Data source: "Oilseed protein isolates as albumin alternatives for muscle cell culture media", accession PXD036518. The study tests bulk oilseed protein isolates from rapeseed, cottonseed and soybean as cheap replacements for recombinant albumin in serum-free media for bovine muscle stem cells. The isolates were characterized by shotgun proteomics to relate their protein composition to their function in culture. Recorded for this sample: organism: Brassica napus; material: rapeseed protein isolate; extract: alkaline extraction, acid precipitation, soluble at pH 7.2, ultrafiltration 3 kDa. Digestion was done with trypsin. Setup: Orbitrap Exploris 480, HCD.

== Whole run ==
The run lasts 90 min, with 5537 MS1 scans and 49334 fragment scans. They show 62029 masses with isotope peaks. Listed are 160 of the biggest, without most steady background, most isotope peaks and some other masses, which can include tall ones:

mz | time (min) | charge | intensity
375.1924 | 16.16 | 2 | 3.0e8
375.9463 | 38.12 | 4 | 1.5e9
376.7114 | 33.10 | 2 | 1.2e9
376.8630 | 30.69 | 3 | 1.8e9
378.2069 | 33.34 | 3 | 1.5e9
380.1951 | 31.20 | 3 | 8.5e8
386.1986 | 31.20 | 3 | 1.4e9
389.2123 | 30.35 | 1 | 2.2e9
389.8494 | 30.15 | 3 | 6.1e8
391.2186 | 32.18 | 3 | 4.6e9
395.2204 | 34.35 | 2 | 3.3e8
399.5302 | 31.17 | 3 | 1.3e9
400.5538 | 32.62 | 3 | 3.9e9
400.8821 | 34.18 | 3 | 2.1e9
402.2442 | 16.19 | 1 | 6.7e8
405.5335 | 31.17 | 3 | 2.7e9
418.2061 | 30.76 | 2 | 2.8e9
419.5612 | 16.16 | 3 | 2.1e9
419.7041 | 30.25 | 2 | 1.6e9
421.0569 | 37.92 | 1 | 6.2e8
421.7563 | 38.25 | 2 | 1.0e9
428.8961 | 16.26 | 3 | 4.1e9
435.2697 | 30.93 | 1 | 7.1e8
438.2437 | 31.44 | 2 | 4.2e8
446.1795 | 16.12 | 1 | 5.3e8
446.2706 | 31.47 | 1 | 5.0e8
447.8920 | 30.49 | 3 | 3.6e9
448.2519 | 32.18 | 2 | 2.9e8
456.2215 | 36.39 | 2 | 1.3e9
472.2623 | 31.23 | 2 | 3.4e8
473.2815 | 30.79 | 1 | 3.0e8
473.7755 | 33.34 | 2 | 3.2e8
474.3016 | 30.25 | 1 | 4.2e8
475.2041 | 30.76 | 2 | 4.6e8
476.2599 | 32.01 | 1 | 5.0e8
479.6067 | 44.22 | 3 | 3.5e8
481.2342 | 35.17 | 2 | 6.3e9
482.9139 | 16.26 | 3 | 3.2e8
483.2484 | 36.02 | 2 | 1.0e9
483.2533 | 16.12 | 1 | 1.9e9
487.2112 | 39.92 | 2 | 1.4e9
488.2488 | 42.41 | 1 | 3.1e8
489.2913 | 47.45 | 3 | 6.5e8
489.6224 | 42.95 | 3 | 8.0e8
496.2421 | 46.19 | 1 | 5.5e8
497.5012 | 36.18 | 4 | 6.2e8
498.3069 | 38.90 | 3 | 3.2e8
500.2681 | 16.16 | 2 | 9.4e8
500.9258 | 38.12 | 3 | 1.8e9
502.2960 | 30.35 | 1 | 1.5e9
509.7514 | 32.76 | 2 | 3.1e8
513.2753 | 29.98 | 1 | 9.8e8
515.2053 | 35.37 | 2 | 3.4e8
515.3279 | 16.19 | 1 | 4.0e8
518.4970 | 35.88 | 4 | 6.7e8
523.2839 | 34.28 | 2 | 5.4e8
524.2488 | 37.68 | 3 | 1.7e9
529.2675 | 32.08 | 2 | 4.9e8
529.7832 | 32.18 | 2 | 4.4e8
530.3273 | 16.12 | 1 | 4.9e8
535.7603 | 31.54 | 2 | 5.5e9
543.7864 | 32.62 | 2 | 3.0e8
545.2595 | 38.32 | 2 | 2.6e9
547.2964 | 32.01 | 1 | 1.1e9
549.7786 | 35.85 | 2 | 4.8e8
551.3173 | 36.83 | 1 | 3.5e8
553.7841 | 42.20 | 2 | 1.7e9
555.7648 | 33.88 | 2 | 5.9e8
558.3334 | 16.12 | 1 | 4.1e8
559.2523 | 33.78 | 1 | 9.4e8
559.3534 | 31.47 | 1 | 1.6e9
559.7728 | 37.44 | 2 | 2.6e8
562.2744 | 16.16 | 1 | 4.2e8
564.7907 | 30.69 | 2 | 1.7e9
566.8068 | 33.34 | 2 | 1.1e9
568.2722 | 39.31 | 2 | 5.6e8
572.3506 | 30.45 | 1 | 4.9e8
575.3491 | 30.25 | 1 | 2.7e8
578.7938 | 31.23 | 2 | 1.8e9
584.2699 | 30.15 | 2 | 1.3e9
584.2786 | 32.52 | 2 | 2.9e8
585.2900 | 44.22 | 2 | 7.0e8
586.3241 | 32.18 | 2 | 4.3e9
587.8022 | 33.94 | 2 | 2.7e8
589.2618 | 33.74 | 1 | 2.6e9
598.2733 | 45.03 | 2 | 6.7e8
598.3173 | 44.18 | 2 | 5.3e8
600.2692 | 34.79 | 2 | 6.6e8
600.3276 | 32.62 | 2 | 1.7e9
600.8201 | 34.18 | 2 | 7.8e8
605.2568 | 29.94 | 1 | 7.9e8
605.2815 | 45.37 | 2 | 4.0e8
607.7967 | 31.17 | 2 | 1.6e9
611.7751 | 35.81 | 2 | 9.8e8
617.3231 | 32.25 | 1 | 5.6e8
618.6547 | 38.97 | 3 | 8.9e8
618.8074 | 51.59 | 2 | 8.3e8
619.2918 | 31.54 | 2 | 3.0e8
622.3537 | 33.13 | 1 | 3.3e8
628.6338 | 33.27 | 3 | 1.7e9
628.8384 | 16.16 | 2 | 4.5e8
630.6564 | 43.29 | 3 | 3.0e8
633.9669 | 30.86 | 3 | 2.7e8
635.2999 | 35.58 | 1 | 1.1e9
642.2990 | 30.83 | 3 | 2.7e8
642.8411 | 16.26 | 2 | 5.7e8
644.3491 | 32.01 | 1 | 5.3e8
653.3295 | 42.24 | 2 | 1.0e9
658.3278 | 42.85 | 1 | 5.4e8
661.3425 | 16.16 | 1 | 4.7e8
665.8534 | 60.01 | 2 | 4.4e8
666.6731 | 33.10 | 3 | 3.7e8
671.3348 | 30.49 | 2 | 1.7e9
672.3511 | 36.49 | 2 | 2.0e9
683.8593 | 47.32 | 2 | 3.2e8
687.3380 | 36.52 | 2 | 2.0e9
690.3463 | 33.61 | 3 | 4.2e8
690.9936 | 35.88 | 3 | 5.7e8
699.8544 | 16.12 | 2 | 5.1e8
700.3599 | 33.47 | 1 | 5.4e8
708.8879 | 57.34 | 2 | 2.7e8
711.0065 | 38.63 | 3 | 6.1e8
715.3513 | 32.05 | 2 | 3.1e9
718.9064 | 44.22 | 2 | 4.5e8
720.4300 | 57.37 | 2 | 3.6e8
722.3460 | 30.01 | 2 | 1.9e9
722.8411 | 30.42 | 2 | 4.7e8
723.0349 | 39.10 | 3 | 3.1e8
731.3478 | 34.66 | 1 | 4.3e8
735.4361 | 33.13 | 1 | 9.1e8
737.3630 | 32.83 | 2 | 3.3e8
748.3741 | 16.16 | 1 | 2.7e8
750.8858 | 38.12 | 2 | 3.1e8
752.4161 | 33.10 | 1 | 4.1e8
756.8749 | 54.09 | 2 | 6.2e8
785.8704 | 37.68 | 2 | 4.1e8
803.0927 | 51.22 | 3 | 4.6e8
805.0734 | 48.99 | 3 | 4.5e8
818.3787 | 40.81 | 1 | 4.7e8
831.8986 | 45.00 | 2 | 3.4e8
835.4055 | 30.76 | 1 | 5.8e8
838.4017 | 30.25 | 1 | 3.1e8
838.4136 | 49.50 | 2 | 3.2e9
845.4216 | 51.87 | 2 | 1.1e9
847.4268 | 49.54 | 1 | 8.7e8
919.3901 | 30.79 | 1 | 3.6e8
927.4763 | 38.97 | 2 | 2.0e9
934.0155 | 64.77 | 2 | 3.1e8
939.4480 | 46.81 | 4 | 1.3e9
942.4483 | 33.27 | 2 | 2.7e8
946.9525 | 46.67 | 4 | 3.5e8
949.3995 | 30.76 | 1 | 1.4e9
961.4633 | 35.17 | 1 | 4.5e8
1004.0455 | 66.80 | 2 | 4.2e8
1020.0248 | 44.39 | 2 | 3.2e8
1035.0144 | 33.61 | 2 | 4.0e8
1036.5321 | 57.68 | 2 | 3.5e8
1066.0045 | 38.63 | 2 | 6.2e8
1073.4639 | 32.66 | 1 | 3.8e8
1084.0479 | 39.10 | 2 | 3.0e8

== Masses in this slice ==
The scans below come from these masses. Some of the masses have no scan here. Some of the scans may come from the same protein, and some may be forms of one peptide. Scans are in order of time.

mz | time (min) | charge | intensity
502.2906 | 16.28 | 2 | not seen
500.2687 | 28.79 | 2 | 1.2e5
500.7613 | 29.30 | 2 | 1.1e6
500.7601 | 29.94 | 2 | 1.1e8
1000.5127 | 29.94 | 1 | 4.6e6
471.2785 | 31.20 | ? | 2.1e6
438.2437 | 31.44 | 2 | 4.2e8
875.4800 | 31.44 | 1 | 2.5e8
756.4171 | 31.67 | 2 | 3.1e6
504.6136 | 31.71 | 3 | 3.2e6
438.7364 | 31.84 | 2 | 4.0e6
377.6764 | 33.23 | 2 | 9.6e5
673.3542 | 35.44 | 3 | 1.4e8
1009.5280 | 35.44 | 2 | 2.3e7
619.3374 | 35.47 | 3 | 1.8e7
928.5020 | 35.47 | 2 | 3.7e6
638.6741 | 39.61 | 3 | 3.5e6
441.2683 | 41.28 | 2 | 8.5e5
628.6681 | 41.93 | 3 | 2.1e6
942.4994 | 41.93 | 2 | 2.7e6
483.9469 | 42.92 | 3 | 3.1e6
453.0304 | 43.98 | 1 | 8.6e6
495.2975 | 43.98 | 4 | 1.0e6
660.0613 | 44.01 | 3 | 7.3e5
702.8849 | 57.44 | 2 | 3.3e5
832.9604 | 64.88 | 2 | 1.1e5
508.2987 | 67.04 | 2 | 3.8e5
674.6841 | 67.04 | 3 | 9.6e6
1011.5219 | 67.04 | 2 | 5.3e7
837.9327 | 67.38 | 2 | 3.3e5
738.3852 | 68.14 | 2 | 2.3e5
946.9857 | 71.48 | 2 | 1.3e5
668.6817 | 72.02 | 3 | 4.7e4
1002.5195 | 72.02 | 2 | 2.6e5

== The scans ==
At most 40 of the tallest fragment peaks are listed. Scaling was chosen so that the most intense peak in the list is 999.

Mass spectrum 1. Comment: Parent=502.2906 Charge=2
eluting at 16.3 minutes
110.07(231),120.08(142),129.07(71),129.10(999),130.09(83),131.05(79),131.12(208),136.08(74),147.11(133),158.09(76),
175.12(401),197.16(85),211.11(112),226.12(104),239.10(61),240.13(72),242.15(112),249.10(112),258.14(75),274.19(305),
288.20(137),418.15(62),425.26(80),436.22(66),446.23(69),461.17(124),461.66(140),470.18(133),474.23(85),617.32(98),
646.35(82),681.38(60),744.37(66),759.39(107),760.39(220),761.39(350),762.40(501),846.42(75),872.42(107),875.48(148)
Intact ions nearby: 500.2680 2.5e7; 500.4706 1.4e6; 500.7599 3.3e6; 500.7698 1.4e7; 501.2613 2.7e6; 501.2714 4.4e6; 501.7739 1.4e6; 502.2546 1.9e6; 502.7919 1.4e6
Fragment matches:
ion	m/z
y1	147.11
y7	762.40
y8	875.48
y1-H2O	129.10
y1-NH3	130.09
y2-NH3	258.14
Candidate: KISVETAQK, probability 0.85

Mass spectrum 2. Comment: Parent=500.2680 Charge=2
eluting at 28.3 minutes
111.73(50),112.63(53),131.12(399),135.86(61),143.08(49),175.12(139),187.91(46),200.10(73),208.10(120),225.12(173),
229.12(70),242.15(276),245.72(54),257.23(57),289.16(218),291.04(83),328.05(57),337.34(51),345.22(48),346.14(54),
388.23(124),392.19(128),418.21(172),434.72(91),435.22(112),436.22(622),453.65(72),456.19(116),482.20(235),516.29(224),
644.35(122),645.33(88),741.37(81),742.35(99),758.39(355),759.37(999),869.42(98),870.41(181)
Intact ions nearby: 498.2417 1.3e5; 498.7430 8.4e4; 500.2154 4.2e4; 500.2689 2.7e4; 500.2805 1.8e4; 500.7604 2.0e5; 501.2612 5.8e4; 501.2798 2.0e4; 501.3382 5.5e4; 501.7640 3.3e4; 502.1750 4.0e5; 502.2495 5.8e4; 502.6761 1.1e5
Fragment matches:
ion	m/z
y1	175.12
y2	289.16
y3	388.23
y4	516.29
y5	644.35
y6	758.39
b2	242.15
y6-NH3	741.37
y7-NH3	869.42
y7-NH3^2	435.22
b2-NH3	225.12
Candidate: LQNQQVNR, probability 0.99

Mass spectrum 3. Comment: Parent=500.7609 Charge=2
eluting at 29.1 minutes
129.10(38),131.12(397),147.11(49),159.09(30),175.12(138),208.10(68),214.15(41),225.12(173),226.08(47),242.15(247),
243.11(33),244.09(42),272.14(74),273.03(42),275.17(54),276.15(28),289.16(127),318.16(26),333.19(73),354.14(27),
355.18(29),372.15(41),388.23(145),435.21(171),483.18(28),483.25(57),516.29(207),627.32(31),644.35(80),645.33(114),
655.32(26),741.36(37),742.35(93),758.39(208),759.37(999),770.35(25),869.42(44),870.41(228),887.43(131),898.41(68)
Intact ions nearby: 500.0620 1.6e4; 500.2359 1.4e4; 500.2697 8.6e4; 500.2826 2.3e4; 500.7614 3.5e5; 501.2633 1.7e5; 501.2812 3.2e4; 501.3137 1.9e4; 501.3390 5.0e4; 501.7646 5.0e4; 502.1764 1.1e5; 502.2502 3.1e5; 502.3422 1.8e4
Against scan 2, this peptide measures about 0.99 Da heavier. Recurring here: scan 2's b2, y1, y2, y3, y4 and y5. Shifted by that mass: that scan's y6 to 759.37.
Fragment matches:
ion	m/z
y1	175.12
y2	289.16
y3	388.23
y4	516.29
y5	644.35
y6	759.37
y7	887.43
b2	242.15
y2-NH3	272.14
y5-NH3	627.32
y6-NH3	742.35
y7-NH3	870.41
b2-NH3	225.12
a2	214.15
QN[+0.9840] internal	244.09
QN[+0.9840]Q internal	372.15
Candidate: LQN[+0.9840]QQVNR, probability 0.70; LQNQ[+0.9840]QVNR, probability 0.30
The doubt is over which residue is modified.

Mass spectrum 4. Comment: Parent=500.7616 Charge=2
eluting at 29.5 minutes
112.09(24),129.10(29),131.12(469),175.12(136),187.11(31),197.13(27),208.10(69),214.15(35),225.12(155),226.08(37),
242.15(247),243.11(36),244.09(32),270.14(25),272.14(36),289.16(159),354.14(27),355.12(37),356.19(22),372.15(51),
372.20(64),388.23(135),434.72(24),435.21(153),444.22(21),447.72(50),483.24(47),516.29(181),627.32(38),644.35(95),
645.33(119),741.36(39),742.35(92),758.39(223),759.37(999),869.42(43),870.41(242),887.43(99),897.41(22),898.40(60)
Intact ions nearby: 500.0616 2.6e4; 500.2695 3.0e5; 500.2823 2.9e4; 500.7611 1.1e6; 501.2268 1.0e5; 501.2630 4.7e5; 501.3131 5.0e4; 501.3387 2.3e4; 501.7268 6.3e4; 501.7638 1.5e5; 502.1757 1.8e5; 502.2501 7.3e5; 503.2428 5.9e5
Relative to scan 2, the neutral mass is about 0.99 Da heavier. Recurring here: that scan's b2, y1, y2, y3 and y4. Shifted by that mass: that scan's y5 to 645.33, y6 to 759.37.
Fragment matches:
ion	m/z
y1	175.12
y2	289.16
y3	388.23
y4	516.29
y5	645.33
y6	759.37
y7	887.43
y7^2	444.22
b2	242.15
b3	356.19
y2-NH3	272.14
y6-NH3	742.35
y7-NH3	870.41
b2-NH3	225.12
a2	214.15
QN internal	243.11
NQ[+0.9840] internal	244.09
QNQ[+0.9840] internal	372.15
imm R-NH3	112.09
Candidate: LQNQ[+0.9840]QVNR, probability 0.75; LQN[+0.9840]QQVNR, probability 0.20
The doubt is over which residue is modified.

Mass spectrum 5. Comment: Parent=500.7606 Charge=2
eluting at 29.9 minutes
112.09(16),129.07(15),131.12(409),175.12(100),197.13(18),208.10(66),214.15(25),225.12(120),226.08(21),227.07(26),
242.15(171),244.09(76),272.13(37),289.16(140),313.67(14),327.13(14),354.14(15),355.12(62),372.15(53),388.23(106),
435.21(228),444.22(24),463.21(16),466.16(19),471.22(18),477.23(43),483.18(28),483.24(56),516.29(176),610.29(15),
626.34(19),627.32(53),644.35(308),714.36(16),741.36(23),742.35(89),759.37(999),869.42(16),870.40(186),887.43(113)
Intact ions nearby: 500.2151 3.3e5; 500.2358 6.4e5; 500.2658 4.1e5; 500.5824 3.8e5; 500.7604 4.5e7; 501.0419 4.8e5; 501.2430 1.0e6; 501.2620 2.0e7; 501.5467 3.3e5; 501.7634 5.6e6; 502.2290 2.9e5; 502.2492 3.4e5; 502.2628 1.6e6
Relative to scan 2, this peptide measures about 0.99 Da heavier. Recurring here: scan 2's b2, y1, y2, y3, y4 and y5. Shifted by that mass: that scan's y6 to 759.37.
Fragment matches:
ion	m/z
y1	175.12
y2	289.16
y3	388.23
y4	516.29
y5	644.35
y6	759.37
y7	887.43
y7^2	444.22
b2	242.15
y2-NH3	272.13
y5-NH3	627.32
y6-NH3	742.35
y7-NH3	870.40
b2-NH3	225.12
a2	214.15
QN[+0.9840] internal	244.09
QN[+0.9840]Q internal	372.15
N[+0.9840]QQV internal	471.22
imm R-NH3	112.09
Candidate: LQN[+0.9840]QQVNR, probability 0.99

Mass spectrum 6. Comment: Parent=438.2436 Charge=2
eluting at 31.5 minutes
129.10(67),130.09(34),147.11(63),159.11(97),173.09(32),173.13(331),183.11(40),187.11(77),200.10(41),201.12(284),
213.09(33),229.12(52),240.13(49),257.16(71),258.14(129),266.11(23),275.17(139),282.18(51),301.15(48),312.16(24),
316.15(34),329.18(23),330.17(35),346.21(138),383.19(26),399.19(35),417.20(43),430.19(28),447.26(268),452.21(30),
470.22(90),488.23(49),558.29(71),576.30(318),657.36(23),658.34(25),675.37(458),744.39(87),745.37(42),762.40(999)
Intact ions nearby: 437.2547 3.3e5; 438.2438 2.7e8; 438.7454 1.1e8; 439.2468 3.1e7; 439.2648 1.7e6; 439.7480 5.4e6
Fragment matches:
ion	m/z
y1	147.11
y2	275.17
y3	346.21
y4	447.26
y5	576.30
y6	675.37
y7	762.40
b2	201.12
y1-H2O	129.10
y1-NH3	130.09
y2-H2O	257.16
y2-NH3	258.14
y3-NH3	329.18
y5-H2O	558.29
y6-H2O	657.36
y6-NH3	658.34
y7-H2O	744.39
y7-NH3	745.37
b2-H2O	183.11
b3-H2O	282.18
a2	173.13
SV-CO internal	159.11
TA internal	173.09
SV internal	187.11
AQ internal	200.10
VE internal	229.12
TAQ internal	301.15
VET-H2O internal	312.16
SVE internal	316.15
VET internal	330.17
SVET internal	417.20
ETAQ internal	430.19
Candidate: ISVETAQK, probability 0.99

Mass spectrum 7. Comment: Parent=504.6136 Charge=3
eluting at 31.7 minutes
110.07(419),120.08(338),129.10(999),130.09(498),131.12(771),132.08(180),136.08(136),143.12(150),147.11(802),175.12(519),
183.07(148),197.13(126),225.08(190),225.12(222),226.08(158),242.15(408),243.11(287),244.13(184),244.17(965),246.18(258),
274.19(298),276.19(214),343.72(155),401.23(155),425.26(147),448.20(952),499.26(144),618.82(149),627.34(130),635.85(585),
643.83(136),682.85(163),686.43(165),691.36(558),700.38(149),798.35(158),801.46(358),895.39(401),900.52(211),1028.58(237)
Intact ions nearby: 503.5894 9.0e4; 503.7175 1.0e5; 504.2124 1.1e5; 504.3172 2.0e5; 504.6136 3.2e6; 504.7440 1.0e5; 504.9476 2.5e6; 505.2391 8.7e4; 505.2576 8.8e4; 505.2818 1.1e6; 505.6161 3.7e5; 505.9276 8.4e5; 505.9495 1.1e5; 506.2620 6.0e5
Relative to scan 2, the neutral mass is about 512.30 Da heavier. The peaks in common include that scan's b2. Moved by the same mass: scan 2's y2 to 801.46 (y7 here), y3 to 900.52 (y8 here), y4 to 1028.58 (y9 here).
Fragment matches:
ion	m/z
y1	147.11
y2	246.18
y6	686.43
y6^2	343.72
y7	801.46
y7^2	401.23
y8	900.52
y9	1028.58
y11^2	635.85
b2	242.15
y1-H2O	129.10
y1-NH3	130.09
y11-NH3^2	627.34
y12-NH3^2	691.36
b2-NH3	225.12
QVN[+0.9840]R internal	499.26
Candidate: LQNQQVN[+0.9840]RGNIVK, probability 0.98

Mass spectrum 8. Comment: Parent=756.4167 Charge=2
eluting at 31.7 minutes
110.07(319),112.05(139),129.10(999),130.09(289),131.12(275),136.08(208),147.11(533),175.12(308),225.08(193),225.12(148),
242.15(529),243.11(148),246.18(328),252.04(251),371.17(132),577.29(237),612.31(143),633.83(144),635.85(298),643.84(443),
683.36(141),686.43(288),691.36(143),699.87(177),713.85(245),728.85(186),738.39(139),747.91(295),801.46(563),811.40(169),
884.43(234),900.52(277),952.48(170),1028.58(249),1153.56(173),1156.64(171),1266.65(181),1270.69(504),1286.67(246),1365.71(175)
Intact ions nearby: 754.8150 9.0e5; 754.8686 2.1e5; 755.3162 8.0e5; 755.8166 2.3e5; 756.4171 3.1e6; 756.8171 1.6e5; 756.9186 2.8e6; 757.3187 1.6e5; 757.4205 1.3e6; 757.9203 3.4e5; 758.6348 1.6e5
Same neutral mass as scan 7, at another charge and at about the same time. The peaks in common include scan 7's b2, y1, y2, y6, y7, y8, y9 and y11^2.
Fragment matches:
ion	m/z
y1	147.11
y2	246.18
y6	686.43
y7	801.46
y8	900.52
y9	1028.58
y10	1156.64
y11	1270.69
y11^2	635.85
y12^2	699.87
b2	242.15
b5	612.31
b10	1153.56
b10^2	577.29
b11	1266.65
b11^2	633.83
b12	1365.71
b12^2	683.36
y1-H2O	129.10
y1-NH3	130.09
y12-NH3^2	691.36
b2-NH3	225.12
prec-NH3^2	747.91
QN internal	243.11
QNQ internal	371.17
Candidate: LQNQQVN[+0.9840]RGNIVK, probability 0.98

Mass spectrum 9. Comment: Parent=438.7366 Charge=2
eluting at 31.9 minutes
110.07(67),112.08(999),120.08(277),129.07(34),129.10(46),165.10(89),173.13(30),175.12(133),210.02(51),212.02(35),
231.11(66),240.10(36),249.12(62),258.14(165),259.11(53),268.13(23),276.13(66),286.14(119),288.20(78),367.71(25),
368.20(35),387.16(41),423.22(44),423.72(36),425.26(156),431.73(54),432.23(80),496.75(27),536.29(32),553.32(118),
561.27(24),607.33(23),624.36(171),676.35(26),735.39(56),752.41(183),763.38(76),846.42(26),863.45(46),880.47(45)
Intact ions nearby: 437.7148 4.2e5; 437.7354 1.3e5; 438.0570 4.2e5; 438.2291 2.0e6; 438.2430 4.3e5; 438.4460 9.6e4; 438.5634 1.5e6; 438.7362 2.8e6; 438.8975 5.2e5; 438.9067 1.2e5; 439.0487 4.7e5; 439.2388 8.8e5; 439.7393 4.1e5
Fragment matches:
ion	m/z
y6	676.35
y7	763.38
y1-H2O	129.10
y2-H2O	258.14
a2	173.13
Candidate: ISVETAQ[+0.9840]K, probability 0.55

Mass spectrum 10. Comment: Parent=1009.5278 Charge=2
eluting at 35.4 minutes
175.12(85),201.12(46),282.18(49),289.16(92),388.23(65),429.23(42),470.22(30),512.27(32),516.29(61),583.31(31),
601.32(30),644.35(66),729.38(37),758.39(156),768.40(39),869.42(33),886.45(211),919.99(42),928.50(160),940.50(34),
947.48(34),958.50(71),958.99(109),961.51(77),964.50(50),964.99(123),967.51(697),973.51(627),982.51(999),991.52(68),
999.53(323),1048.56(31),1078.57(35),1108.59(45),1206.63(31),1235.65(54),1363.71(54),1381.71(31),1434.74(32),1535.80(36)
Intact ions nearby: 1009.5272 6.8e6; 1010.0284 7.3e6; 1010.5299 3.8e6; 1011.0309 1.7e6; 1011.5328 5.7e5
Compared with scan 2, this peptide measures about 1018.52 Da heavier. The peaks in common include scan 2's y1, y2, y3, y4, y5 and y6.
Fragment matches:
ion	m/z
y1	175.12
y2	289.16
y3	388.23
y4	516.29
y5	644.35
y6	758.39
y7	886.45
y8	999.53
b2	201.12
b4	429.23
b6	601.32
b7	729.38
y7-NH3	869.42
y8-NH3	982.51
b3-H2O	282.18
b5-H2O	512.27
b6-H2O	583.31
Candidate: ISVETAQK[+162.0528]LQNQQVNR, probability 0.90

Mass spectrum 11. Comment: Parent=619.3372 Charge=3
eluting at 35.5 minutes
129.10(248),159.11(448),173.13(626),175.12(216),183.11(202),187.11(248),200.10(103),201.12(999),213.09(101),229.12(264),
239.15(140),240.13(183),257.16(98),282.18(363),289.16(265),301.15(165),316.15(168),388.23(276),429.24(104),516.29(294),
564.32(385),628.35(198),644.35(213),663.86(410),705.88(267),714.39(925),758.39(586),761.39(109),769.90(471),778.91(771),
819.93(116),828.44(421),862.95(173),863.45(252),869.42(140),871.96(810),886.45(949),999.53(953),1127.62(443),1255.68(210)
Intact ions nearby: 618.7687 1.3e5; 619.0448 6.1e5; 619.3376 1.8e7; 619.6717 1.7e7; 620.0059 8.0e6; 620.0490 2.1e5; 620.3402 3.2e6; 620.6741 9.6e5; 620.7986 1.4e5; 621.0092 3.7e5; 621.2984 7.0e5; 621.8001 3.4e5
Relative to scan 10, the neutral mass is about 162.05 Da lighter. The peaks in common include that scan's y1, y2, y3, y4, y5, y6, y7 and y8.
Fragment matches:
ion	m/z
y1	175.12
y2	289.16
y3	388.23
y4	516.29
y5	644.35
y6	758.39
y7	886.45
y8	999.53
y9	1127.62
y9^2	564.32
y10	1255.68
y10^2	628.35
y11^2	663.86
y12^2	714.39
y13^2	778.91
y14^2	828.44
y15^2	871.96
b2	201.12
b4	429.24
y7-NH3	869.42
y12-NH3^2	705.88
y13-H2O^2	769.90
y14-NH3^2	819.93
y15-H2O^2	862.95
y15-NH3^2	863.45
b2-H2O	183.11
b3-H2O	282.18
a2	173.13
SV-CO internal	159.11
SV internal	187.11
AQ internal	200.10
VE internal	229.12
QK internal	257.16
TAQ internal	301.15
SVE internal	316.15
Candidate: ISVETAQKLQNQQVNR, probability 0.99

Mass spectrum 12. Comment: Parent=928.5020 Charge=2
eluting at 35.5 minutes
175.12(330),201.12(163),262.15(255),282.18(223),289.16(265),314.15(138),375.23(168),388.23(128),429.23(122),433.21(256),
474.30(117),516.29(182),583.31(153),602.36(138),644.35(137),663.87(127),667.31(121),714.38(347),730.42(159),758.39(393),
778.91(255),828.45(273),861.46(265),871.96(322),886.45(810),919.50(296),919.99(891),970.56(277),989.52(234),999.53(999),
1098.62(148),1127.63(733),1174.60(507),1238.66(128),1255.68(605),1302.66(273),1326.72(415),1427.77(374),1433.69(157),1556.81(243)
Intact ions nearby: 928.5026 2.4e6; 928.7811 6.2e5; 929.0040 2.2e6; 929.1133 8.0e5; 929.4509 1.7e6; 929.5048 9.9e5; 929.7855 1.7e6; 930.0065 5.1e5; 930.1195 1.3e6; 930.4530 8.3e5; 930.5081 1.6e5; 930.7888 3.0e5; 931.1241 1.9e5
Same neutral mass as scan 11, at another charge and at about the same time. The peaks in common include scan 11's y8, y9, y10, y11^2, y12^2, y13^2, y14^2 and y15^2.
Fragment matches:
ion	m/z
y1	175.12
y2	289.16
y3	388.23
y4	516.29
y5	644.35
y6	758.39
y7	886.45
y8	999.53
y9	1127.63
y10	1255.68
y11	1326.72
y11^2	663.87
y12	1427.77
y12^2	714.38
y13	1556.81
y13^2	778.91
y14^2	828.45
y15^2	871.96
b2	201.12
b4	429.23
b9	970.56
b10	1098.62
y10-NH3	1238.66
b3-H2O	282.18
b6-H2O	583.31
prec-H2O^2	919.50
prec-NH3^2	919.99
Candidate: ISVETAQKLQNQQVNR, probability 0.99

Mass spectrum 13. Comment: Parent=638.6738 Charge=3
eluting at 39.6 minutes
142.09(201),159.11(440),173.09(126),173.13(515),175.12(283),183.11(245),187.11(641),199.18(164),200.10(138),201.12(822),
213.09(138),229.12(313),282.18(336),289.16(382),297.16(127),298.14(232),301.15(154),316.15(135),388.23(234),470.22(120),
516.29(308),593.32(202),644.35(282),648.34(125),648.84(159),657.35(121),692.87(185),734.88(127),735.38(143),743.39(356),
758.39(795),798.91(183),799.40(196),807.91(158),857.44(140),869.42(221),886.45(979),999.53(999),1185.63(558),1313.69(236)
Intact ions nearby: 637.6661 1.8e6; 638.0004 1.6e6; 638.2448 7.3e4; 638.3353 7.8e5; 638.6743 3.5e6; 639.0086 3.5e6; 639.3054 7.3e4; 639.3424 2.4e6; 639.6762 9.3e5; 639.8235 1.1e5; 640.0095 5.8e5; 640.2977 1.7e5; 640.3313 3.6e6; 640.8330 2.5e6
Relative to scan 11, this peptide measures about 58.01 Da heavier. The peaks in common include that scan's y1, y2, y3, y4, y5, y6, y7 and y8. Shifted by that mass, divided by the ion's charge: scan 11's y9 to 1185.63, y9^2 to 593.32, y10 to 1313.69, y10^2 to 657.35, y11^2 to 692.87.
Fragment matches:
ion	m/z
y1	175.12
y2	289.16
y3	388.23
y4	516.29
y5	644.35
y6	758.39
y7	886.45
y8	999.53
y9	1185.63
y9^2	593.32
y10	1313.69
y10^2	657.35
y11^2	692.87
y12^2	743.39
y13^2	807.91
y14^2	857.44
b2	201.12
y7-NH3	869.42
y10-NH3^2	648.84
y12-NH3^2	734.88
y13-H2O^2	798.91
y13-NH3^2	799.40
b2-H2O	183.11
b3-H2O	282.18
a2	173.13
SV-CO internal	159.11
TA internal	173.09
SV internal	187.11
AQ internal	200.10
VE internal	229.12
SVE-H2O internal	298.14
TAQ internal	301.15
SVE internal	316.15
y12-NH3^2 iso1	735.38
Candidate: ISVETAQK[+58.0055]LQNQQVNR, probability 0.75

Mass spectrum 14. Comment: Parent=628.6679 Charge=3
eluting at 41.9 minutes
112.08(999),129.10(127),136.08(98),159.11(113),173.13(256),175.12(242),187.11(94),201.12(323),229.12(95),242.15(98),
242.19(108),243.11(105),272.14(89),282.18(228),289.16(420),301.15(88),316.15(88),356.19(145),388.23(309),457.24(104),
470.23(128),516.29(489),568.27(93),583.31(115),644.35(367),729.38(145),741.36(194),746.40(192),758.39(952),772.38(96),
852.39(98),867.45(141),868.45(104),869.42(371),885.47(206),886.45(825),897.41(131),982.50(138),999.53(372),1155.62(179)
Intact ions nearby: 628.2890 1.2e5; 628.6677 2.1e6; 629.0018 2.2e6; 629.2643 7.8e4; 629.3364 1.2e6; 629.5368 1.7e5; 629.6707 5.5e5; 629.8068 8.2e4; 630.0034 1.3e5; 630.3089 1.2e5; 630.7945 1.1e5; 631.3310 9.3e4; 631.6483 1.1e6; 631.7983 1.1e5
Compared with scan 11, the neutral mass is about 27.99 Da heavier. The peaks in common include scan 11's y1, y2, y3, y4, y5, y6, y7 and y8. Moved by the same mass: that scan's y9 to 1155.62.
Fragment matches:
ion	m/z
y1	175.12
y2	289.16
y3	388.23
y4	516.29
y5	644.35
y6	758.39
y7	886.45
y8	999.53
y9	1155.62
b2	201.12
b7	729.38
b8	885.47
y2-NH3	272.14
y6-NH3	741.36
y7-NH3	869.42
y8-NH3	982.50
b3-H2O	282.18
b6-H2O	583.31
b8-H2O	867.45
b8-NH3	868.45
a2	173.13
SV-CO internal	159.11
SV internal	187.11
VE internal	229.12
LQ internal	242.15
QN internal	243.11
TAQ internal	301.15
SVE internal	316.15
AQK[+27.9949] internal	356.19
TAQK[+27.9949] internal	457.24
Candidate: ISVETAQK[+27.9949]LQNQQVNR, probability 0.90

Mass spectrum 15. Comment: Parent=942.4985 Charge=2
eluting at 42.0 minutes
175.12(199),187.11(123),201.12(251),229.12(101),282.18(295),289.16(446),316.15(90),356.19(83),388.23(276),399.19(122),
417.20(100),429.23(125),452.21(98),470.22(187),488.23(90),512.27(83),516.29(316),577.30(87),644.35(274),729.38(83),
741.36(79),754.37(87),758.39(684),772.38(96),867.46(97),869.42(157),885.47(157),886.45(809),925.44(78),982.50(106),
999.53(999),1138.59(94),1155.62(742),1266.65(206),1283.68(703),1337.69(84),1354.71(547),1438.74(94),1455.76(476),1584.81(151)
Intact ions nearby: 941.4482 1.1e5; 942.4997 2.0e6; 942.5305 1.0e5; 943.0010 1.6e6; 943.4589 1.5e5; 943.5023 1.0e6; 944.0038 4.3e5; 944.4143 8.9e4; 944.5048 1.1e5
The same neutral mass as scan 14, in a different charge state and at about the same time. Shared peaks include scan 14's y2, y3, y4, y5, y6, y7, y8 and y9.
Fragment matches:
ion	m/z
y1	175.12
y2	289.16
y3	388.23
y4	516.29
y5	644.35
y6	758.39
y7	886.45
y8	999.53
y9	1155.62
y10	1283.68
y11	1354.71
y12	1455.76
y13	1584.81
b2	201.12
b4	429.23
b7	729.38
b8	885.47
y6-NH3	741.36
y7-NH3	869.42
y8-NH3	982.50
y9-NH3	1138.59
y10-NH3	1266.65
y11-NH3	1337.69
y12-NH3	1438.74
b3-H2O	282.18
b5-H2O	512.27
b8-H2O	867.46
SV internal	187.11
VE internal	229.12
SVE internal	316.15
AQK[+27.9949] internal	356.19
SVET internal	417.20
Candidate: ISVETAQK[+27.9949]LQNQQVNR, probability 0.90

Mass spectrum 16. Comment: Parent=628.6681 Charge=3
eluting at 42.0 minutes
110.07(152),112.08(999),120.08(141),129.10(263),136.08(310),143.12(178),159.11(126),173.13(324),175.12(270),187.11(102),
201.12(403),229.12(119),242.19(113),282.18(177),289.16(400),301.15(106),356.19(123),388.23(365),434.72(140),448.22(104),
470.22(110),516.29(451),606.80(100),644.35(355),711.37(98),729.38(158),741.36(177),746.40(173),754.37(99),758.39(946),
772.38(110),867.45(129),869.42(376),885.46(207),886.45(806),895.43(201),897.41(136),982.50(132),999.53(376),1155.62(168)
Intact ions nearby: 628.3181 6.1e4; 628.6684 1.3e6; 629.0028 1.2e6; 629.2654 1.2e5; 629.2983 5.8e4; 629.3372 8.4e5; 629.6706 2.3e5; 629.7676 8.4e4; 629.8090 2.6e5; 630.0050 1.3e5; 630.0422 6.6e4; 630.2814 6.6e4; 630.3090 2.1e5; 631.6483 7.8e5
The same neutral mass as scan 15, in a different charge state and at about the same time. Recurring here: scan 15's y2, y3, y4, y5, y6, y7, y8 and y9.
Fragment matches:
ion	m/z
y1	175.12
y2	289.16
y3	388.23
y4	516.29
y5	644.35
y6	758.39
y7	886.45
y8	999.53
y9	1155.62
b2	201.12
b7	729.38
b8	885.46
y6-NH3	741.36
y7-NH3	869.42
y8-NH3	982.50
b3-H2O	282.18
b7-H2O	711.37
b8-H2O	867.45
b8-NH3^2	434.72
a2	173.13
SV-CO internal	159.11
SV internal	187.11
VE internal	229.12
TAQ internal	301.15
AQK[+27.9949] internal	356.19
Candidate: ISVETAQK[+27.9949]LQNQQVNR, probability 0.90

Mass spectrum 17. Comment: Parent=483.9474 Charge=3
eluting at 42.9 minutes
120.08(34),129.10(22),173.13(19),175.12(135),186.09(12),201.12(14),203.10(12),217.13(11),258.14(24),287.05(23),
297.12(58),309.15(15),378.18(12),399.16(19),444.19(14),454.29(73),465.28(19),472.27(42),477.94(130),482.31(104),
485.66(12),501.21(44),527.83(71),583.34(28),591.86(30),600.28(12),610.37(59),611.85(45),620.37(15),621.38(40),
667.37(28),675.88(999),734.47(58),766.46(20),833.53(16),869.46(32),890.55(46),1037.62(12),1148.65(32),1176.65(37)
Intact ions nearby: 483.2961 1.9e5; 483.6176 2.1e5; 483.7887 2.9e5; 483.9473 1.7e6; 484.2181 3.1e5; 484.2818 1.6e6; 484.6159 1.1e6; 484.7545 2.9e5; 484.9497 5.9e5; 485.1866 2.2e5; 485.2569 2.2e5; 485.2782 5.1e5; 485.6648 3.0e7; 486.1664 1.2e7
Fragment matches: no ion series assigned
Candidate: none found

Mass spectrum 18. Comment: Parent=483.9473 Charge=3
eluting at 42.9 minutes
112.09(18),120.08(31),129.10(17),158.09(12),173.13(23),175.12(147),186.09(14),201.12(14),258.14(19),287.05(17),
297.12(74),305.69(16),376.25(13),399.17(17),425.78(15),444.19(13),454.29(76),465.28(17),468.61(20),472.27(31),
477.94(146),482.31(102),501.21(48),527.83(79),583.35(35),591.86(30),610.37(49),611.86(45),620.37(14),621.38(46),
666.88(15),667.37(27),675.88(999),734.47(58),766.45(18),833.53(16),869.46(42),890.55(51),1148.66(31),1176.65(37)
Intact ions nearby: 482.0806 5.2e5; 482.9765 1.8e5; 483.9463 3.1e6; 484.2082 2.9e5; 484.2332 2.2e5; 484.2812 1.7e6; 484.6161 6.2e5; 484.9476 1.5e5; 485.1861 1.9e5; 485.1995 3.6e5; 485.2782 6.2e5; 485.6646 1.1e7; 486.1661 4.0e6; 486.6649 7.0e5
Fragment matches: no ion series assigned
Candidate: no peptide assigned

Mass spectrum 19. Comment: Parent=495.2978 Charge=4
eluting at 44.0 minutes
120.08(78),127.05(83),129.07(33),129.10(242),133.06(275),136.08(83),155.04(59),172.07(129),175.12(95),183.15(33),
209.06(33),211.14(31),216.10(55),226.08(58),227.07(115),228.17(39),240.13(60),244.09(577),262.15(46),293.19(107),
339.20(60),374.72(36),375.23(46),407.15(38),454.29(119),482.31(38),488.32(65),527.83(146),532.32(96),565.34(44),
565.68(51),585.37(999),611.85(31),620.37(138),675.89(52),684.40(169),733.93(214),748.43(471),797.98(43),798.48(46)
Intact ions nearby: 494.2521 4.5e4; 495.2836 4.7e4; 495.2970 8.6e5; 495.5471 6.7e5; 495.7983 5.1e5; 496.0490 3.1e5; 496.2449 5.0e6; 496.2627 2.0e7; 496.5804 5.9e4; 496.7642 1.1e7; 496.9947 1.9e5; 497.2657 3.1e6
Fragment matches:
ion	m/z
y1	175.12
y4	482.31
y8^2	454.29
y9^2	527.83
y11^2	620.37
y12^2	684.40
y13^2	733.93
y14^2	797.98
y14^3	532.32
y15^3	565.34
b2	172.07
y11-NH3^2	611.85
y12-NH3^2	675.89
b2-NH3	155.04
imm F	120.08
y15^3 iso1	565.68
y14^2 iso1	798.48
Candidate: GNIVKVQGQFGVIRPPLR, probability 0.99

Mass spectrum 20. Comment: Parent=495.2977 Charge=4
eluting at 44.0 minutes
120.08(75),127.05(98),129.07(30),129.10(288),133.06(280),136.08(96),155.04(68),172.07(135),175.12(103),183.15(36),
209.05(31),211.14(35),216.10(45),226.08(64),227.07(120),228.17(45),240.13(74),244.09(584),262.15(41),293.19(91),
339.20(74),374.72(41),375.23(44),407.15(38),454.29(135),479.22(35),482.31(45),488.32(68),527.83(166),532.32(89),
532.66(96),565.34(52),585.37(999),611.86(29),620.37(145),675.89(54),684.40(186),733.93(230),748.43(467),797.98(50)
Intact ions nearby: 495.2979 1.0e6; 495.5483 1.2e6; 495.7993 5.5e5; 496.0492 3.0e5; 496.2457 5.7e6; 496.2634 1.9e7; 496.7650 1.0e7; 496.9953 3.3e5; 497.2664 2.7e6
The same precursor as scan 19 and at about the same time. Shared peaks include scan 19's y8^2, y9^2, y11^2, y12^2, y13^2, y14^2, y14^3 and y15^3.
Fragment matches:
ion	m/z
y1	175.12
y4	482.31
y8^2	454.29
y9^2	527.83
y11^2	620.37
y12^2	684.40
y13^2	733.93
y14^2	797.98
y14^3	532.32
y15^3	565.34
b2	172.07
y11-NH3^2	611.86
y12-NH3^2	675.89
b2-NH3	155.04
imm F	120.08
y14^3 iso1	532.66
Candidate: GNIVKVQGQFGVIRPPLR, probability 0.99

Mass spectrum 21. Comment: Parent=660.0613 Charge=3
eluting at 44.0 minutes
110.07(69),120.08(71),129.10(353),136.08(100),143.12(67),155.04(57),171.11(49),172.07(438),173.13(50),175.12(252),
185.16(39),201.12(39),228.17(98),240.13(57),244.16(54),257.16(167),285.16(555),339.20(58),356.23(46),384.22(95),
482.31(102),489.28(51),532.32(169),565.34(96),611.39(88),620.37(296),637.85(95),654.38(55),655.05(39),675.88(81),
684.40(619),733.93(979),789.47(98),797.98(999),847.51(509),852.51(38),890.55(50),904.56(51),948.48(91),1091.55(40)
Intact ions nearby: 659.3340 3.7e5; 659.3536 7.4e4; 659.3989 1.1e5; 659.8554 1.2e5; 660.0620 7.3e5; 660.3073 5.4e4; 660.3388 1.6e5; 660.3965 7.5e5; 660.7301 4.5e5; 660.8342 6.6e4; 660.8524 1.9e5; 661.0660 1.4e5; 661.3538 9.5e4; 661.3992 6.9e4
Same neutral mass as scan 19, at another charge and at about the same time. Shared peaks include scan 19's b2, y1, y4, y11^2, y12^2, y13^2, y14^2 and y15^3.
Fragment matches:
ion	m/z
y1	175.12
y4	482.31
y11^2	620.37
y12^2	684.40
y13^2	733.93
y14^2	797.98
y15^2	847.51
y15^3	565.34
b2	172.07
b3	285.16
b4	384.22
b6	611.39
y8-NH3	890.55
y12-NH3^2	675.88
y14-NH3^2	789.47
b2-NH3	155.04
a3	257.16
a4	356.23
prec-NH3^3	654.38
VK internal	228.17
imm F	120.08
Candidate: GNIVKVQGQFGVIRPPLR, probability 0.90

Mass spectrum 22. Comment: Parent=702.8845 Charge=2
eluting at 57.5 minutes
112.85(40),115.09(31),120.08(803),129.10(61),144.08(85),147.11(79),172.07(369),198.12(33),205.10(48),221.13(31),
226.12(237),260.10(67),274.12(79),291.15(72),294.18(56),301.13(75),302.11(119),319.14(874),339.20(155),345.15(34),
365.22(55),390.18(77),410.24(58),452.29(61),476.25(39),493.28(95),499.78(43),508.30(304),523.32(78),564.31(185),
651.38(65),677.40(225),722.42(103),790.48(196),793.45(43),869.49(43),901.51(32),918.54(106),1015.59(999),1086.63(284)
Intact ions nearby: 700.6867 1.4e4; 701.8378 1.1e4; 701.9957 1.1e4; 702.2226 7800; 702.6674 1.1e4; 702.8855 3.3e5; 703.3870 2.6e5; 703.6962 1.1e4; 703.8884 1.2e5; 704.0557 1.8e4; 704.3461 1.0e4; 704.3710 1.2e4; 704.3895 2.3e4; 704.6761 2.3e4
Fragment matches:
ion	m/z
y1	147.11
y2	294.18
y3	365.22
y4	493.28
y5	564.31
y6	677.40
y6^2	339.20
y7	790.48
y8	918.54
y9	1015.59
y9^2	508.30
y10	1086.63
b2	172.07
b3	319.14
b4	390.18
y1-H2O	129.10
y4-NH3	476.25
y8-NH3	901.51
y9-NH3^2	499.78
b3-H2O	301.13
b3-NH3	302.11
a2	144.08
a3	291.15
PQ-CO internal	198.12
GF internal	205.10
PQ internal	226.12
APQI internal	410.24
PQIL internal	452.29
PQILA internal	523.32
PQILAQ internal	651.38
imm F	120.08
Candidate: NGFAPQILAQAFK, probability 0.99

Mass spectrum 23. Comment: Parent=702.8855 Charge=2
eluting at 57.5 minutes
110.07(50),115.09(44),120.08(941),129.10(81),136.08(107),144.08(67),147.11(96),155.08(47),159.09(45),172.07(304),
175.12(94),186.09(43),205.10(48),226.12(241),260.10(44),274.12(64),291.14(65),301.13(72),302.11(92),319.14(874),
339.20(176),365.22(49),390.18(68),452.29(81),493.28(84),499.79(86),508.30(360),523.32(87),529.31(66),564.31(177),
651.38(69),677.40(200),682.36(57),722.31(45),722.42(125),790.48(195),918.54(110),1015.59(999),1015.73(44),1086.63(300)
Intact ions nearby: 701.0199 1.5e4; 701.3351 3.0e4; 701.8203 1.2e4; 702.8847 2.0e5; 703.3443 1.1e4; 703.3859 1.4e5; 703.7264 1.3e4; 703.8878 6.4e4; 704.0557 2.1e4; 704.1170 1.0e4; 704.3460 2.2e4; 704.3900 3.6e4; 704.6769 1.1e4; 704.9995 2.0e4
Same precursor as scan 22 and at about the same time. Shared peaks include that scan's y5, y6, y6^2, y7, y8, y9, y9^2 and y10.
Fragment matches:
ion	m/z
y1	147.11
y3	365.22
y4	493.28
y5	564.31
y6	677.40
y6^2	339.20
y7	790.48
y8	918.54
y9	1015.59
y9^2	508.30
y10	1086.63
b2	172.07
b3	319.14
b4	390.18
y1-H2O	129.10
y9-NH3^2	499.79
b3-H2O	301.13
b3-NH3	302.11
a2	144.08
a3	291.14
GF internal	205.10
PQ internal	226.12
PQIL internal	452.29
PQILA internal	523.32
PQILAQ internal	651.38
imm F	120.08
Candidate: NGFAPQILAQAFK, probability 0.99

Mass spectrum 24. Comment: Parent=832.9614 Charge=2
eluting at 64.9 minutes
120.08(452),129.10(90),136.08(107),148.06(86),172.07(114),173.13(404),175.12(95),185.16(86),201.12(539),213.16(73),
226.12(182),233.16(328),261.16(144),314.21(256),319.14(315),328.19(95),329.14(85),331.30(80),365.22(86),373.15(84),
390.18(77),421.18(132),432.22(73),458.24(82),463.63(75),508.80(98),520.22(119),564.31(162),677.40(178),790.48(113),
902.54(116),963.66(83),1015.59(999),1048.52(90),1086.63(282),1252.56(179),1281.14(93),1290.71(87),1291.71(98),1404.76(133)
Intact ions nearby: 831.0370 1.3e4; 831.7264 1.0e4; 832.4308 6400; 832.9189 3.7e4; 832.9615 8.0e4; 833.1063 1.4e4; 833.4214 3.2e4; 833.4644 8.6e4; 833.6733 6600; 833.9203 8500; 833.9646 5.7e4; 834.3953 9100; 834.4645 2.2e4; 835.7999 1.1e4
Relative to scan 23, the neutral mass is about 260.15 Da heavier. Shared peaks include scan 23's y3, y5, y6, y7, y9 and y10. Moved by the same mass: scan 23's b2 to 432.22 (b4 here).
Fragment matches:
ion	m/z
y3	365.22
y5	564.31
y6	677.40
y7	790.48
y9	1015.59
y10	1086.63
y12	1290.71
y13	1404.76
b2	261.16
b4	432.22
y1-H2O	129.10
a2	233.16
NG internal	172.07
PQ internal	226.12
FNG internal	319.14
NGFA internal	390.18
imm F	120.08
y12 iso1	1291.71
Candidate: IFNGFAPQILAQAFK, probability 0.99

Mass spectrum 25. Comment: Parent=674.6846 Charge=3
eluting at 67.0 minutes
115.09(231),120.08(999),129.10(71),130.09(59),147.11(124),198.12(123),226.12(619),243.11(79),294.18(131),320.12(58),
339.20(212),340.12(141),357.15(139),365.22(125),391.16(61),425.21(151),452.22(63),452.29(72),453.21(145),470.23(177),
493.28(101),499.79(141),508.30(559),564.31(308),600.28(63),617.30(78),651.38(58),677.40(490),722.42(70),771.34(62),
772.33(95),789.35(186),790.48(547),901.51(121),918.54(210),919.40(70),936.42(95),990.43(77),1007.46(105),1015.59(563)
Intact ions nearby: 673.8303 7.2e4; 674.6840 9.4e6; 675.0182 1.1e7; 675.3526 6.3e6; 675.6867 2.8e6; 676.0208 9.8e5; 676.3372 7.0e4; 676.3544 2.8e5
Compared with scan 24, this peptide measures about 357.12 Da heavier. Shared peaks include scan 24's y3, y5, y6, y7 and y9. Moved by the same mass: scan 24's b4 to 789.35 (b7 here).
Fragment matches:
ion	m/z
y1	147.11
y2	294.18
y3	365.22
y4	493.28
y5	564.31
y6	677.40
y6^2	339.20
y7	790.48
y8	918.54
y9	1015.59
y9^2	508.30
b2	243.11
b3	357.15
b4	470.23
b5	617.30
b7	789.35
b8	936.42
b9	1007.46
y1-H2O	129.10
y1-NH3	130.09
y8-NH3	901.51
y9-NH3^2	499.79
b3-NH3	340.12
b4-H2O	452.22
b4-NH3	453.21
b5-NH3	600.28
b7-H2O	771.34
b7-NH3	772.33
b8-NH3	919.40
b9-NH3	990.43
PQ-CO internal	198.12
PQ internal	226.12
FN[+0.9840]G internal	320.12
N[+0.9840]GFA internal	391.16
PQIL internal	452.29
PQILAQ internal	651.38
imm F	120.08
Candidate: QNNIFN[+0.9840]GFAPQILAQAFK, probability 0.95

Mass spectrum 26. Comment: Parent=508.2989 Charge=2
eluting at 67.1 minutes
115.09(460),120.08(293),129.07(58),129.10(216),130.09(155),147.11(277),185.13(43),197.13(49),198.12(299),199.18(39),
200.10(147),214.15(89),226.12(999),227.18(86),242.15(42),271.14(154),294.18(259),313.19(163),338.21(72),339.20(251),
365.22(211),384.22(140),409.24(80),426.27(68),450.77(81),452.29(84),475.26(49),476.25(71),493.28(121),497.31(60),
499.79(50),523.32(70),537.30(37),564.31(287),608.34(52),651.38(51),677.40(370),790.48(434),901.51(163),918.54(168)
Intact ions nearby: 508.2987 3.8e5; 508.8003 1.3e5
Compared with scan 22, this peptide measures about 389.17 Da lighter. Shared peaks include scan 22's y1, y2, y3, y4, y5, y6, y7 and y8.
Fragment matches:
ion	m/z
y1	147.11
y2	294.18
y3	365.22
y4	493.28
y5	564.31
y6	677.40
y7	790.48
y8	918.54
b2	226.12
b3	339.20
b4	452.29
b5	523.32
b6	651.38
y1-H2O	129.10
y1-NH3	130.09
y4-H2O	475.26
y4-NH3	476.25
y8-NH3	901.51
a2	198.12
prec-NH3^2	499.79
LA internal	185.13
IL-CO internal	199.18
AQ internal	200.10
QI-CO internal	214.15
IL internal	227.18
QI internal	242.15
AQA internal	271.14
LAQ internal	313.19
LAQA internal	384.22
QILA internal	426.27
imm F	120.08
Candidate: PQILAQAFK, probability 0.99

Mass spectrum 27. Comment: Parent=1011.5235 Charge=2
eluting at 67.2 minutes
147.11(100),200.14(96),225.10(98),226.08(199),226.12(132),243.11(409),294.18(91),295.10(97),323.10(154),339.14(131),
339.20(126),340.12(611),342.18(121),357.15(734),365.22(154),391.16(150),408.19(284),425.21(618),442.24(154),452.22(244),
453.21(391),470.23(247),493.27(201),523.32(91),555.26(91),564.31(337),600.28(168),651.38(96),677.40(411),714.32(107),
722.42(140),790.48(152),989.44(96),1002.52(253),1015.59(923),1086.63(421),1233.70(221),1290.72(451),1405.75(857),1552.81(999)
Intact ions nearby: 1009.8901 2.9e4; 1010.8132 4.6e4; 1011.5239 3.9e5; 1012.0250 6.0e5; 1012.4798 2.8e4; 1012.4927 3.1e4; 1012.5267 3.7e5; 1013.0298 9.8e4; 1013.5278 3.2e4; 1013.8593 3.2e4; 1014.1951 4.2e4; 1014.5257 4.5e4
The same neutral mass as scan 25, at another charge and at about the same time. Shared peaks include that scan's y1, y2, y3, y4, y5, y6, y7 and y9.
Fragment matches:
ion	m/z
y1	147.11
y2	294.18
y3	365.22
y4	493.27
y5	564.31
y6	677.40
y7	790.48
y9	1015.59
y10	1086.63
y11	1233.70
y12	1290.72
y13	1405.75
y14	1552.81
b2	243.11
b3	357.15
b4	470.23
b2-H2O	225.10
b2-NH3	226.08
b3-H2O	339.14
b3-NH3	340.12
b4-H2O	452.22
b4-NH3	453.21
b5-NH3	600.28
b6-H2O	714.32
b9-H2O	989.44
a4	442.24
prec-H2O^2	1002.52
PQ internal	226.12
PQI internal	339.20
NNI internal	342.18
N[+0.9840]GFA internal	391.16
PQILA internal	523.32
PQILAQ internal	651.38
Candidate: QNNIFN[+0.9840]GFAPQILAQAFK, probability 0.99

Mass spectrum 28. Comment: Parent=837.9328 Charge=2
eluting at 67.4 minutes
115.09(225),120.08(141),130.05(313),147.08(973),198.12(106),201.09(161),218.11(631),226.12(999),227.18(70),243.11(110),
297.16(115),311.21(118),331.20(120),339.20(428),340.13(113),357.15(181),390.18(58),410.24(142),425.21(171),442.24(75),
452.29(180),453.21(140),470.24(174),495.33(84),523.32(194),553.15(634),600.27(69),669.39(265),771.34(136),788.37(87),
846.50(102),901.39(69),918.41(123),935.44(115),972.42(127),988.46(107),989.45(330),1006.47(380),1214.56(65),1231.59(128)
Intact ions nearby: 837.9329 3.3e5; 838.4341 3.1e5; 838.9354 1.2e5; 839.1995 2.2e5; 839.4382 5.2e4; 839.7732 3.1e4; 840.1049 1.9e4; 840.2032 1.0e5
Compared with scan 25, this peptide measures about 347.18 Da lighter. The peaks in common include that scan's b2, b3 and b4.
Fragment matches:
ion	m/z
y1	147.08
y2	218.11
y3	331.20
y6	669.39
b2	243.11
b3	357.15
b4	470.24
b7	788.37
b8	935.44
b9	1006.47
b11	1231.59
y1-NH3	130.05
y2-NH3	201.09
b3-NH3	340.13
b4-NH3	453.21
b7-NH3	771.34
b8-NH3	918.41
b9-H2O	988.46
b9-NH3	989.45
b11-NH3	1214.56
a4	442.24
PQ-CO internal	198.12
PQ internal	226.12
IL internal	227.18
APQ internal	297.16
PQI internal	339.20
NGFA internal	390.18
APQI internal	410.24
PQIL internal	452.29
PQILA internal	523.32
imm F	120.08
Candidate: QNNIFNGFAPQILAQ, probability 0.99

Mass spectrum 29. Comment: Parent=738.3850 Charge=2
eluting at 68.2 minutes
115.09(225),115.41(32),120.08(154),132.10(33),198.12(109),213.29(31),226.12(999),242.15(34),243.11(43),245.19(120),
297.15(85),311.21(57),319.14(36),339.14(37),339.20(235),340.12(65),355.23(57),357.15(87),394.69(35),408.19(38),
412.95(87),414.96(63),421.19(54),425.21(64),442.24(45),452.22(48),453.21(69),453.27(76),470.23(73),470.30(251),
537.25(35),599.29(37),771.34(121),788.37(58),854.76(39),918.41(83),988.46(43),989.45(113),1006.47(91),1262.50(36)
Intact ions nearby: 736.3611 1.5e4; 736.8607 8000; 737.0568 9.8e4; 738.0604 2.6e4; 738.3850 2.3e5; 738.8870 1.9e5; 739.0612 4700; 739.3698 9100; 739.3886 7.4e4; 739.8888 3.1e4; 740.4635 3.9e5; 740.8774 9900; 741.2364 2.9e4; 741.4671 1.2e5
Compared with scan 28, this peptide measures about 199.10 Da lighter. Recurring here: scan 28's b2, b3, b4, b7 and b9. Shifted by that mass: scan 28's y3 to 132.10 (y1 here), y6 to 470.30 (y4 here).
Fragment matches:
ion	m/z
y1	132.10
y2	245.19
y4	470.30
b2	243.11
b3	357.15
b4	470.23
b7	788.37
b9	1006.47
y3-H2O	355.23
y4-NH3	453.27
b3-H2O	339.14
b3-NH3	340.12
b4-H2O	452.22
b4-NH3	453.21
b5-H2O	599.29
b7-NH3	771.34
b8-NH3	918.41
b9-H2O	988.46
b9-NH3	989.45
a4	442.24
PQ-CO internal	198.12
PQ internal	226.12
QI internal	242.15
APQ internal	297.15
FNG internal	319.14
PQI internal	339.20
imm F	120.08
Candidate: QNNIFNGFAPQIL, probability 0.99

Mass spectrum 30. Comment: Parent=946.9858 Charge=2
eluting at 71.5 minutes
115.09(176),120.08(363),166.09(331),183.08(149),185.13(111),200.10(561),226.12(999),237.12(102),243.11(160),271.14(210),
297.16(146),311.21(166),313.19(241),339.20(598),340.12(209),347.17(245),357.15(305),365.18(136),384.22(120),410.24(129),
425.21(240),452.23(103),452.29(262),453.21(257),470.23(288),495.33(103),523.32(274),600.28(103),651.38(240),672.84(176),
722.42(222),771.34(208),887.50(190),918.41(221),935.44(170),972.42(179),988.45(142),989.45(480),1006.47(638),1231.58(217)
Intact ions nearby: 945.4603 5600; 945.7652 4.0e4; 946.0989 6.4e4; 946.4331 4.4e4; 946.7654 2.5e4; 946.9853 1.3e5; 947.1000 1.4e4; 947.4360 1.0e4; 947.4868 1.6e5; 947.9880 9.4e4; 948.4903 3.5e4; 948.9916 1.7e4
Relative to scan 28, the neutral mass is about 218.11 Da heavier. The peaks in common include that scan's b2, b3, b4, b8, b9 and b11. Moved by the same mass: scan 28's y1 to 365.18 (y3 here), y6 to 887.50 (y8 here).
Fragment matches:
ion	m/z
y1	166.09
y2	237.12
y3	365.18
y8	887.50
b2	243.11
b3	357.15
b4	470.23
b8	935.44
b9	1006.47
b11	1231.58
y3-H2O	347.17
b3-NH3	340.12
b4-H2O	452.23
b4-NH3	453.21
b5-NH3	600.28
b7-NH3	771.34
b8-NH3	918.41
b9-NH3	989.45
LA internal	185.13
AQ internal	200.10
PQ internal	226.12
AQA internal	271.14
APQ internal	297.16
LAQ internal	313.19
PQI internal	339.20
LAQA internal	384.22
APQI internal	410.24
PQIL internal	452.29
PQILA internal	523.32
PQILAQ internal	651.38
imm F	120.08
Candidate: QNNIFNGFAPQILAQAF, probability 0.99

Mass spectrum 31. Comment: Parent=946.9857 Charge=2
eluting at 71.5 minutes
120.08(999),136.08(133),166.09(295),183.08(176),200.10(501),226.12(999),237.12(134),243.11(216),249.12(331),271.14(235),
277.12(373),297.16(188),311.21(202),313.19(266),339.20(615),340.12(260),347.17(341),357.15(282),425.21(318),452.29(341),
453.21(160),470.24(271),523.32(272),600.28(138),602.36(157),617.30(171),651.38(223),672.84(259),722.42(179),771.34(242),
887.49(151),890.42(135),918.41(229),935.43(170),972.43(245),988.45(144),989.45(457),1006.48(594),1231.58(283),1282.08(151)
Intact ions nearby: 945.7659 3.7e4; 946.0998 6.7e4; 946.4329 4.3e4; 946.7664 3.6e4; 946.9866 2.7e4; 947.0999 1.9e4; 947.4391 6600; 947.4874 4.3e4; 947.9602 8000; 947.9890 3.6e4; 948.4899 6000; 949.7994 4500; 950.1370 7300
The same precursor as scan 30 and at about the same time. The peaks in common include scan 30's b3, b4, b8, b9, b11, y1, y2 and y8.
Fragment matches:
ion	m/z
y1	166.09
y2	237.12
y8	887.49
b2	243.11
b3	357.15
b4	470.24
b5	617.30
b8	935.43
b9	1006.48
b11	1231.58
y3-H2O	347.17
b3-NH3	340.12
b4-NH3	453.21
b5-NH3	600.28
b7-NH3	771.34
b8-NH3	918.41
b9-H2O	988.45
b9-NH3	989.45
AQ internal	200.10
PQ internal	226.12
AQA internal	271.14
APQ internal	297.16
LAQ internal	313.19
PQI internal	339.20
PQIL internal	452.29
PQILA internal	523.32
PQILAQ internal	651.38
imm F	120.08
Candidate: QNNIFNGFAPQILAQAF, probability 0.99

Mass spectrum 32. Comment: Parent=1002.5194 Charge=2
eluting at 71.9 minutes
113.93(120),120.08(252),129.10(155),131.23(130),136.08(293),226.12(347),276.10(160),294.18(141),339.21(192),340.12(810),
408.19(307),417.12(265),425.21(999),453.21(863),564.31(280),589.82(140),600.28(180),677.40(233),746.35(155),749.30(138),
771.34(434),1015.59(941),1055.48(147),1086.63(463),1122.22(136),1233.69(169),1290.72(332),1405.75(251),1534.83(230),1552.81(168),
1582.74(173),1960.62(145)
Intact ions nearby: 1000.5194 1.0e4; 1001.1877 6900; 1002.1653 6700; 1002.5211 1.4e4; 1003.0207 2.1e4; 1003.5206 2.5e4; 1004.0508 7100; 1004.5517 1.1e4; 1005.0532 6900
Relative to scan 25, this peptide measures about 18.01 Da lighter. The peaks in common include scan 25's y2, y5, y6 and y9. Moved by the same mass: that scan's b7 to 771.34.
Fragment matches:
ion	m/z
y2	294.18
y5	564.31
y6	677.40
y9	1015.59
y10	1086.63
y11	1233.69
y12	1290.72
b3	340.12
b4	453.21
b5	600.28
b7	771.34
y1-H2O	129.10
a4	425.21
PQ internal	226.12
imm F	120.08
Candidate: [-17.0265]-QNNIFNGFAPQILAQAFK, probability 0.99

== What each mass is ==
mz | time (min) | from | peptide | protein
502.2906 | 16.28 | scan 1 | KISVETAQK | CRU4
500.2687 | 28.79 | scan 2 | LQNQQVNR | CRU4
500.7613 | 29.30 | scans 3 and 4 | LQNQ[+0.9840]QVNR (site uncertain) | CRU4
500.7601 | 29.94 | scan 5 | LQN[+0.9840]QQVNR | CRU4
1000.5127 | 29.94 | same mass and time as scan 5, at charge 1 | LQN[+0.9840]QQVNR | CRU4
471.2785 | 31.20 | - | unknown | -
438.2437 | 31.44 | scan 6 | ISVETAQK | CRU4
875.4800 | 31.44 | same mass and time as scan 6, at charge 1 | ISVETAQK | CRU4
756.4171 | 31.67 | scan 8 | LQNQQVN[+0.9840]RGNIVK | CRU4
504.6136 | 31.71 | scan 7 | LQNQQVN[+0.9840]RGNIVK | CRU4
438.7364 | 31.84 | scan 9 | ISVETAQ[+0.9840]K (uncertain) | CRU4, if the peptide is right
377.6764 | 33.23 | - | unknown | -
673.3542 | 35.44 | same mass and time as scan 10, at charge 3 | ISVETAQK[+162.0528]LQNQQVNR | CRU4
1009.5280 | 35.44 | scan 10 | ISVETAQK[+162.0528]LQNQQVNR | CRU4
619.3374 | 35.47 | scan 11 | ISVETAQKLQNQQVNR | CRU4
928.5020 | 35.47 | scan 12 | ISVETAQKLQNQQVNR | CRU4
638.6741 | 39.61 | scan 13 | ISVETAQK[+58.0055]LQNQQVNR (uncertain) | CRU4, if the peptide is right
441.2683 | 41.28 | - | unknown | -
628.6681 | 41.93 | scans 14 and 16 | ISVETAQK[+27.9949]LQNQQVNR | CRU4
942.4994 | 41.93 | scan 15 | ISVETAQK[+27.9949]LQNQQVNR | CRU4
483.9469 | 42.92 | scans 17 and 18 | unknown | -
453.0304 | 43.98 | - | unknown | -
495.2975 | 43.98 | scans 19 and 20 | GNIVKVQGQFGVIRPPLR | CRU4
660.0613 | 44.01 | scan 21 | GNIVKVQGQFGVIRPPLR | CRU4
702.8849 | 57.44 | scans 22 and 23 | NGFAPQILAQAFK | CRU4
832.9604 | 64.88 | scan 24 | IFNGFAPQILAQAFK | CRU4
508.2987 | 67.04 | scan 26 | PQILAQAFK | CRU4
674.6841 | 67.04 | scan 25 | QNNIFN[+0.9840]GFAPQILAQAFK | CRU4
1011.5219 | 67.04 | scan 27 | QNNIFN[+0.9840]GFAPQILAQAFK | CRU4
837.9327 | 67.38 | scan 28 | QNNIFNGFAPQILAQ | CRU4
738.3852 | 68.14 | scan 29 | QNNIFNGFAPQIL | CRU4
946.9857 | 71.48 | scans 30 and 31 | QNNIFNGFAPQILAQAF | CRU4
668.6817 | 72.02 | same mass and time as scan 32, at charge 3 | [-17.0265]-QNNIFNGFAPQILAQAFK | CRU4
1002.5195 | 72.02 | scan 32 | [-17.0265]-QNNIFNGFAPQILAQAFK | CRU4

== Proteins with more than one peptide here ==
- Scans 1, 2, 3, 4, 5, 6, 7, 8, 10, 11, 12, 14, 15, 16, 19, 20, 21, 22, 23, 24, 25, 26, 27, 28, 29, 30, 31 and 32: 13 peptides of Cruciferin CRU4 (CRU4, P33522). These scans cover residues 212-263 of its 465 residues. Scans 9 and 13 may belong here too.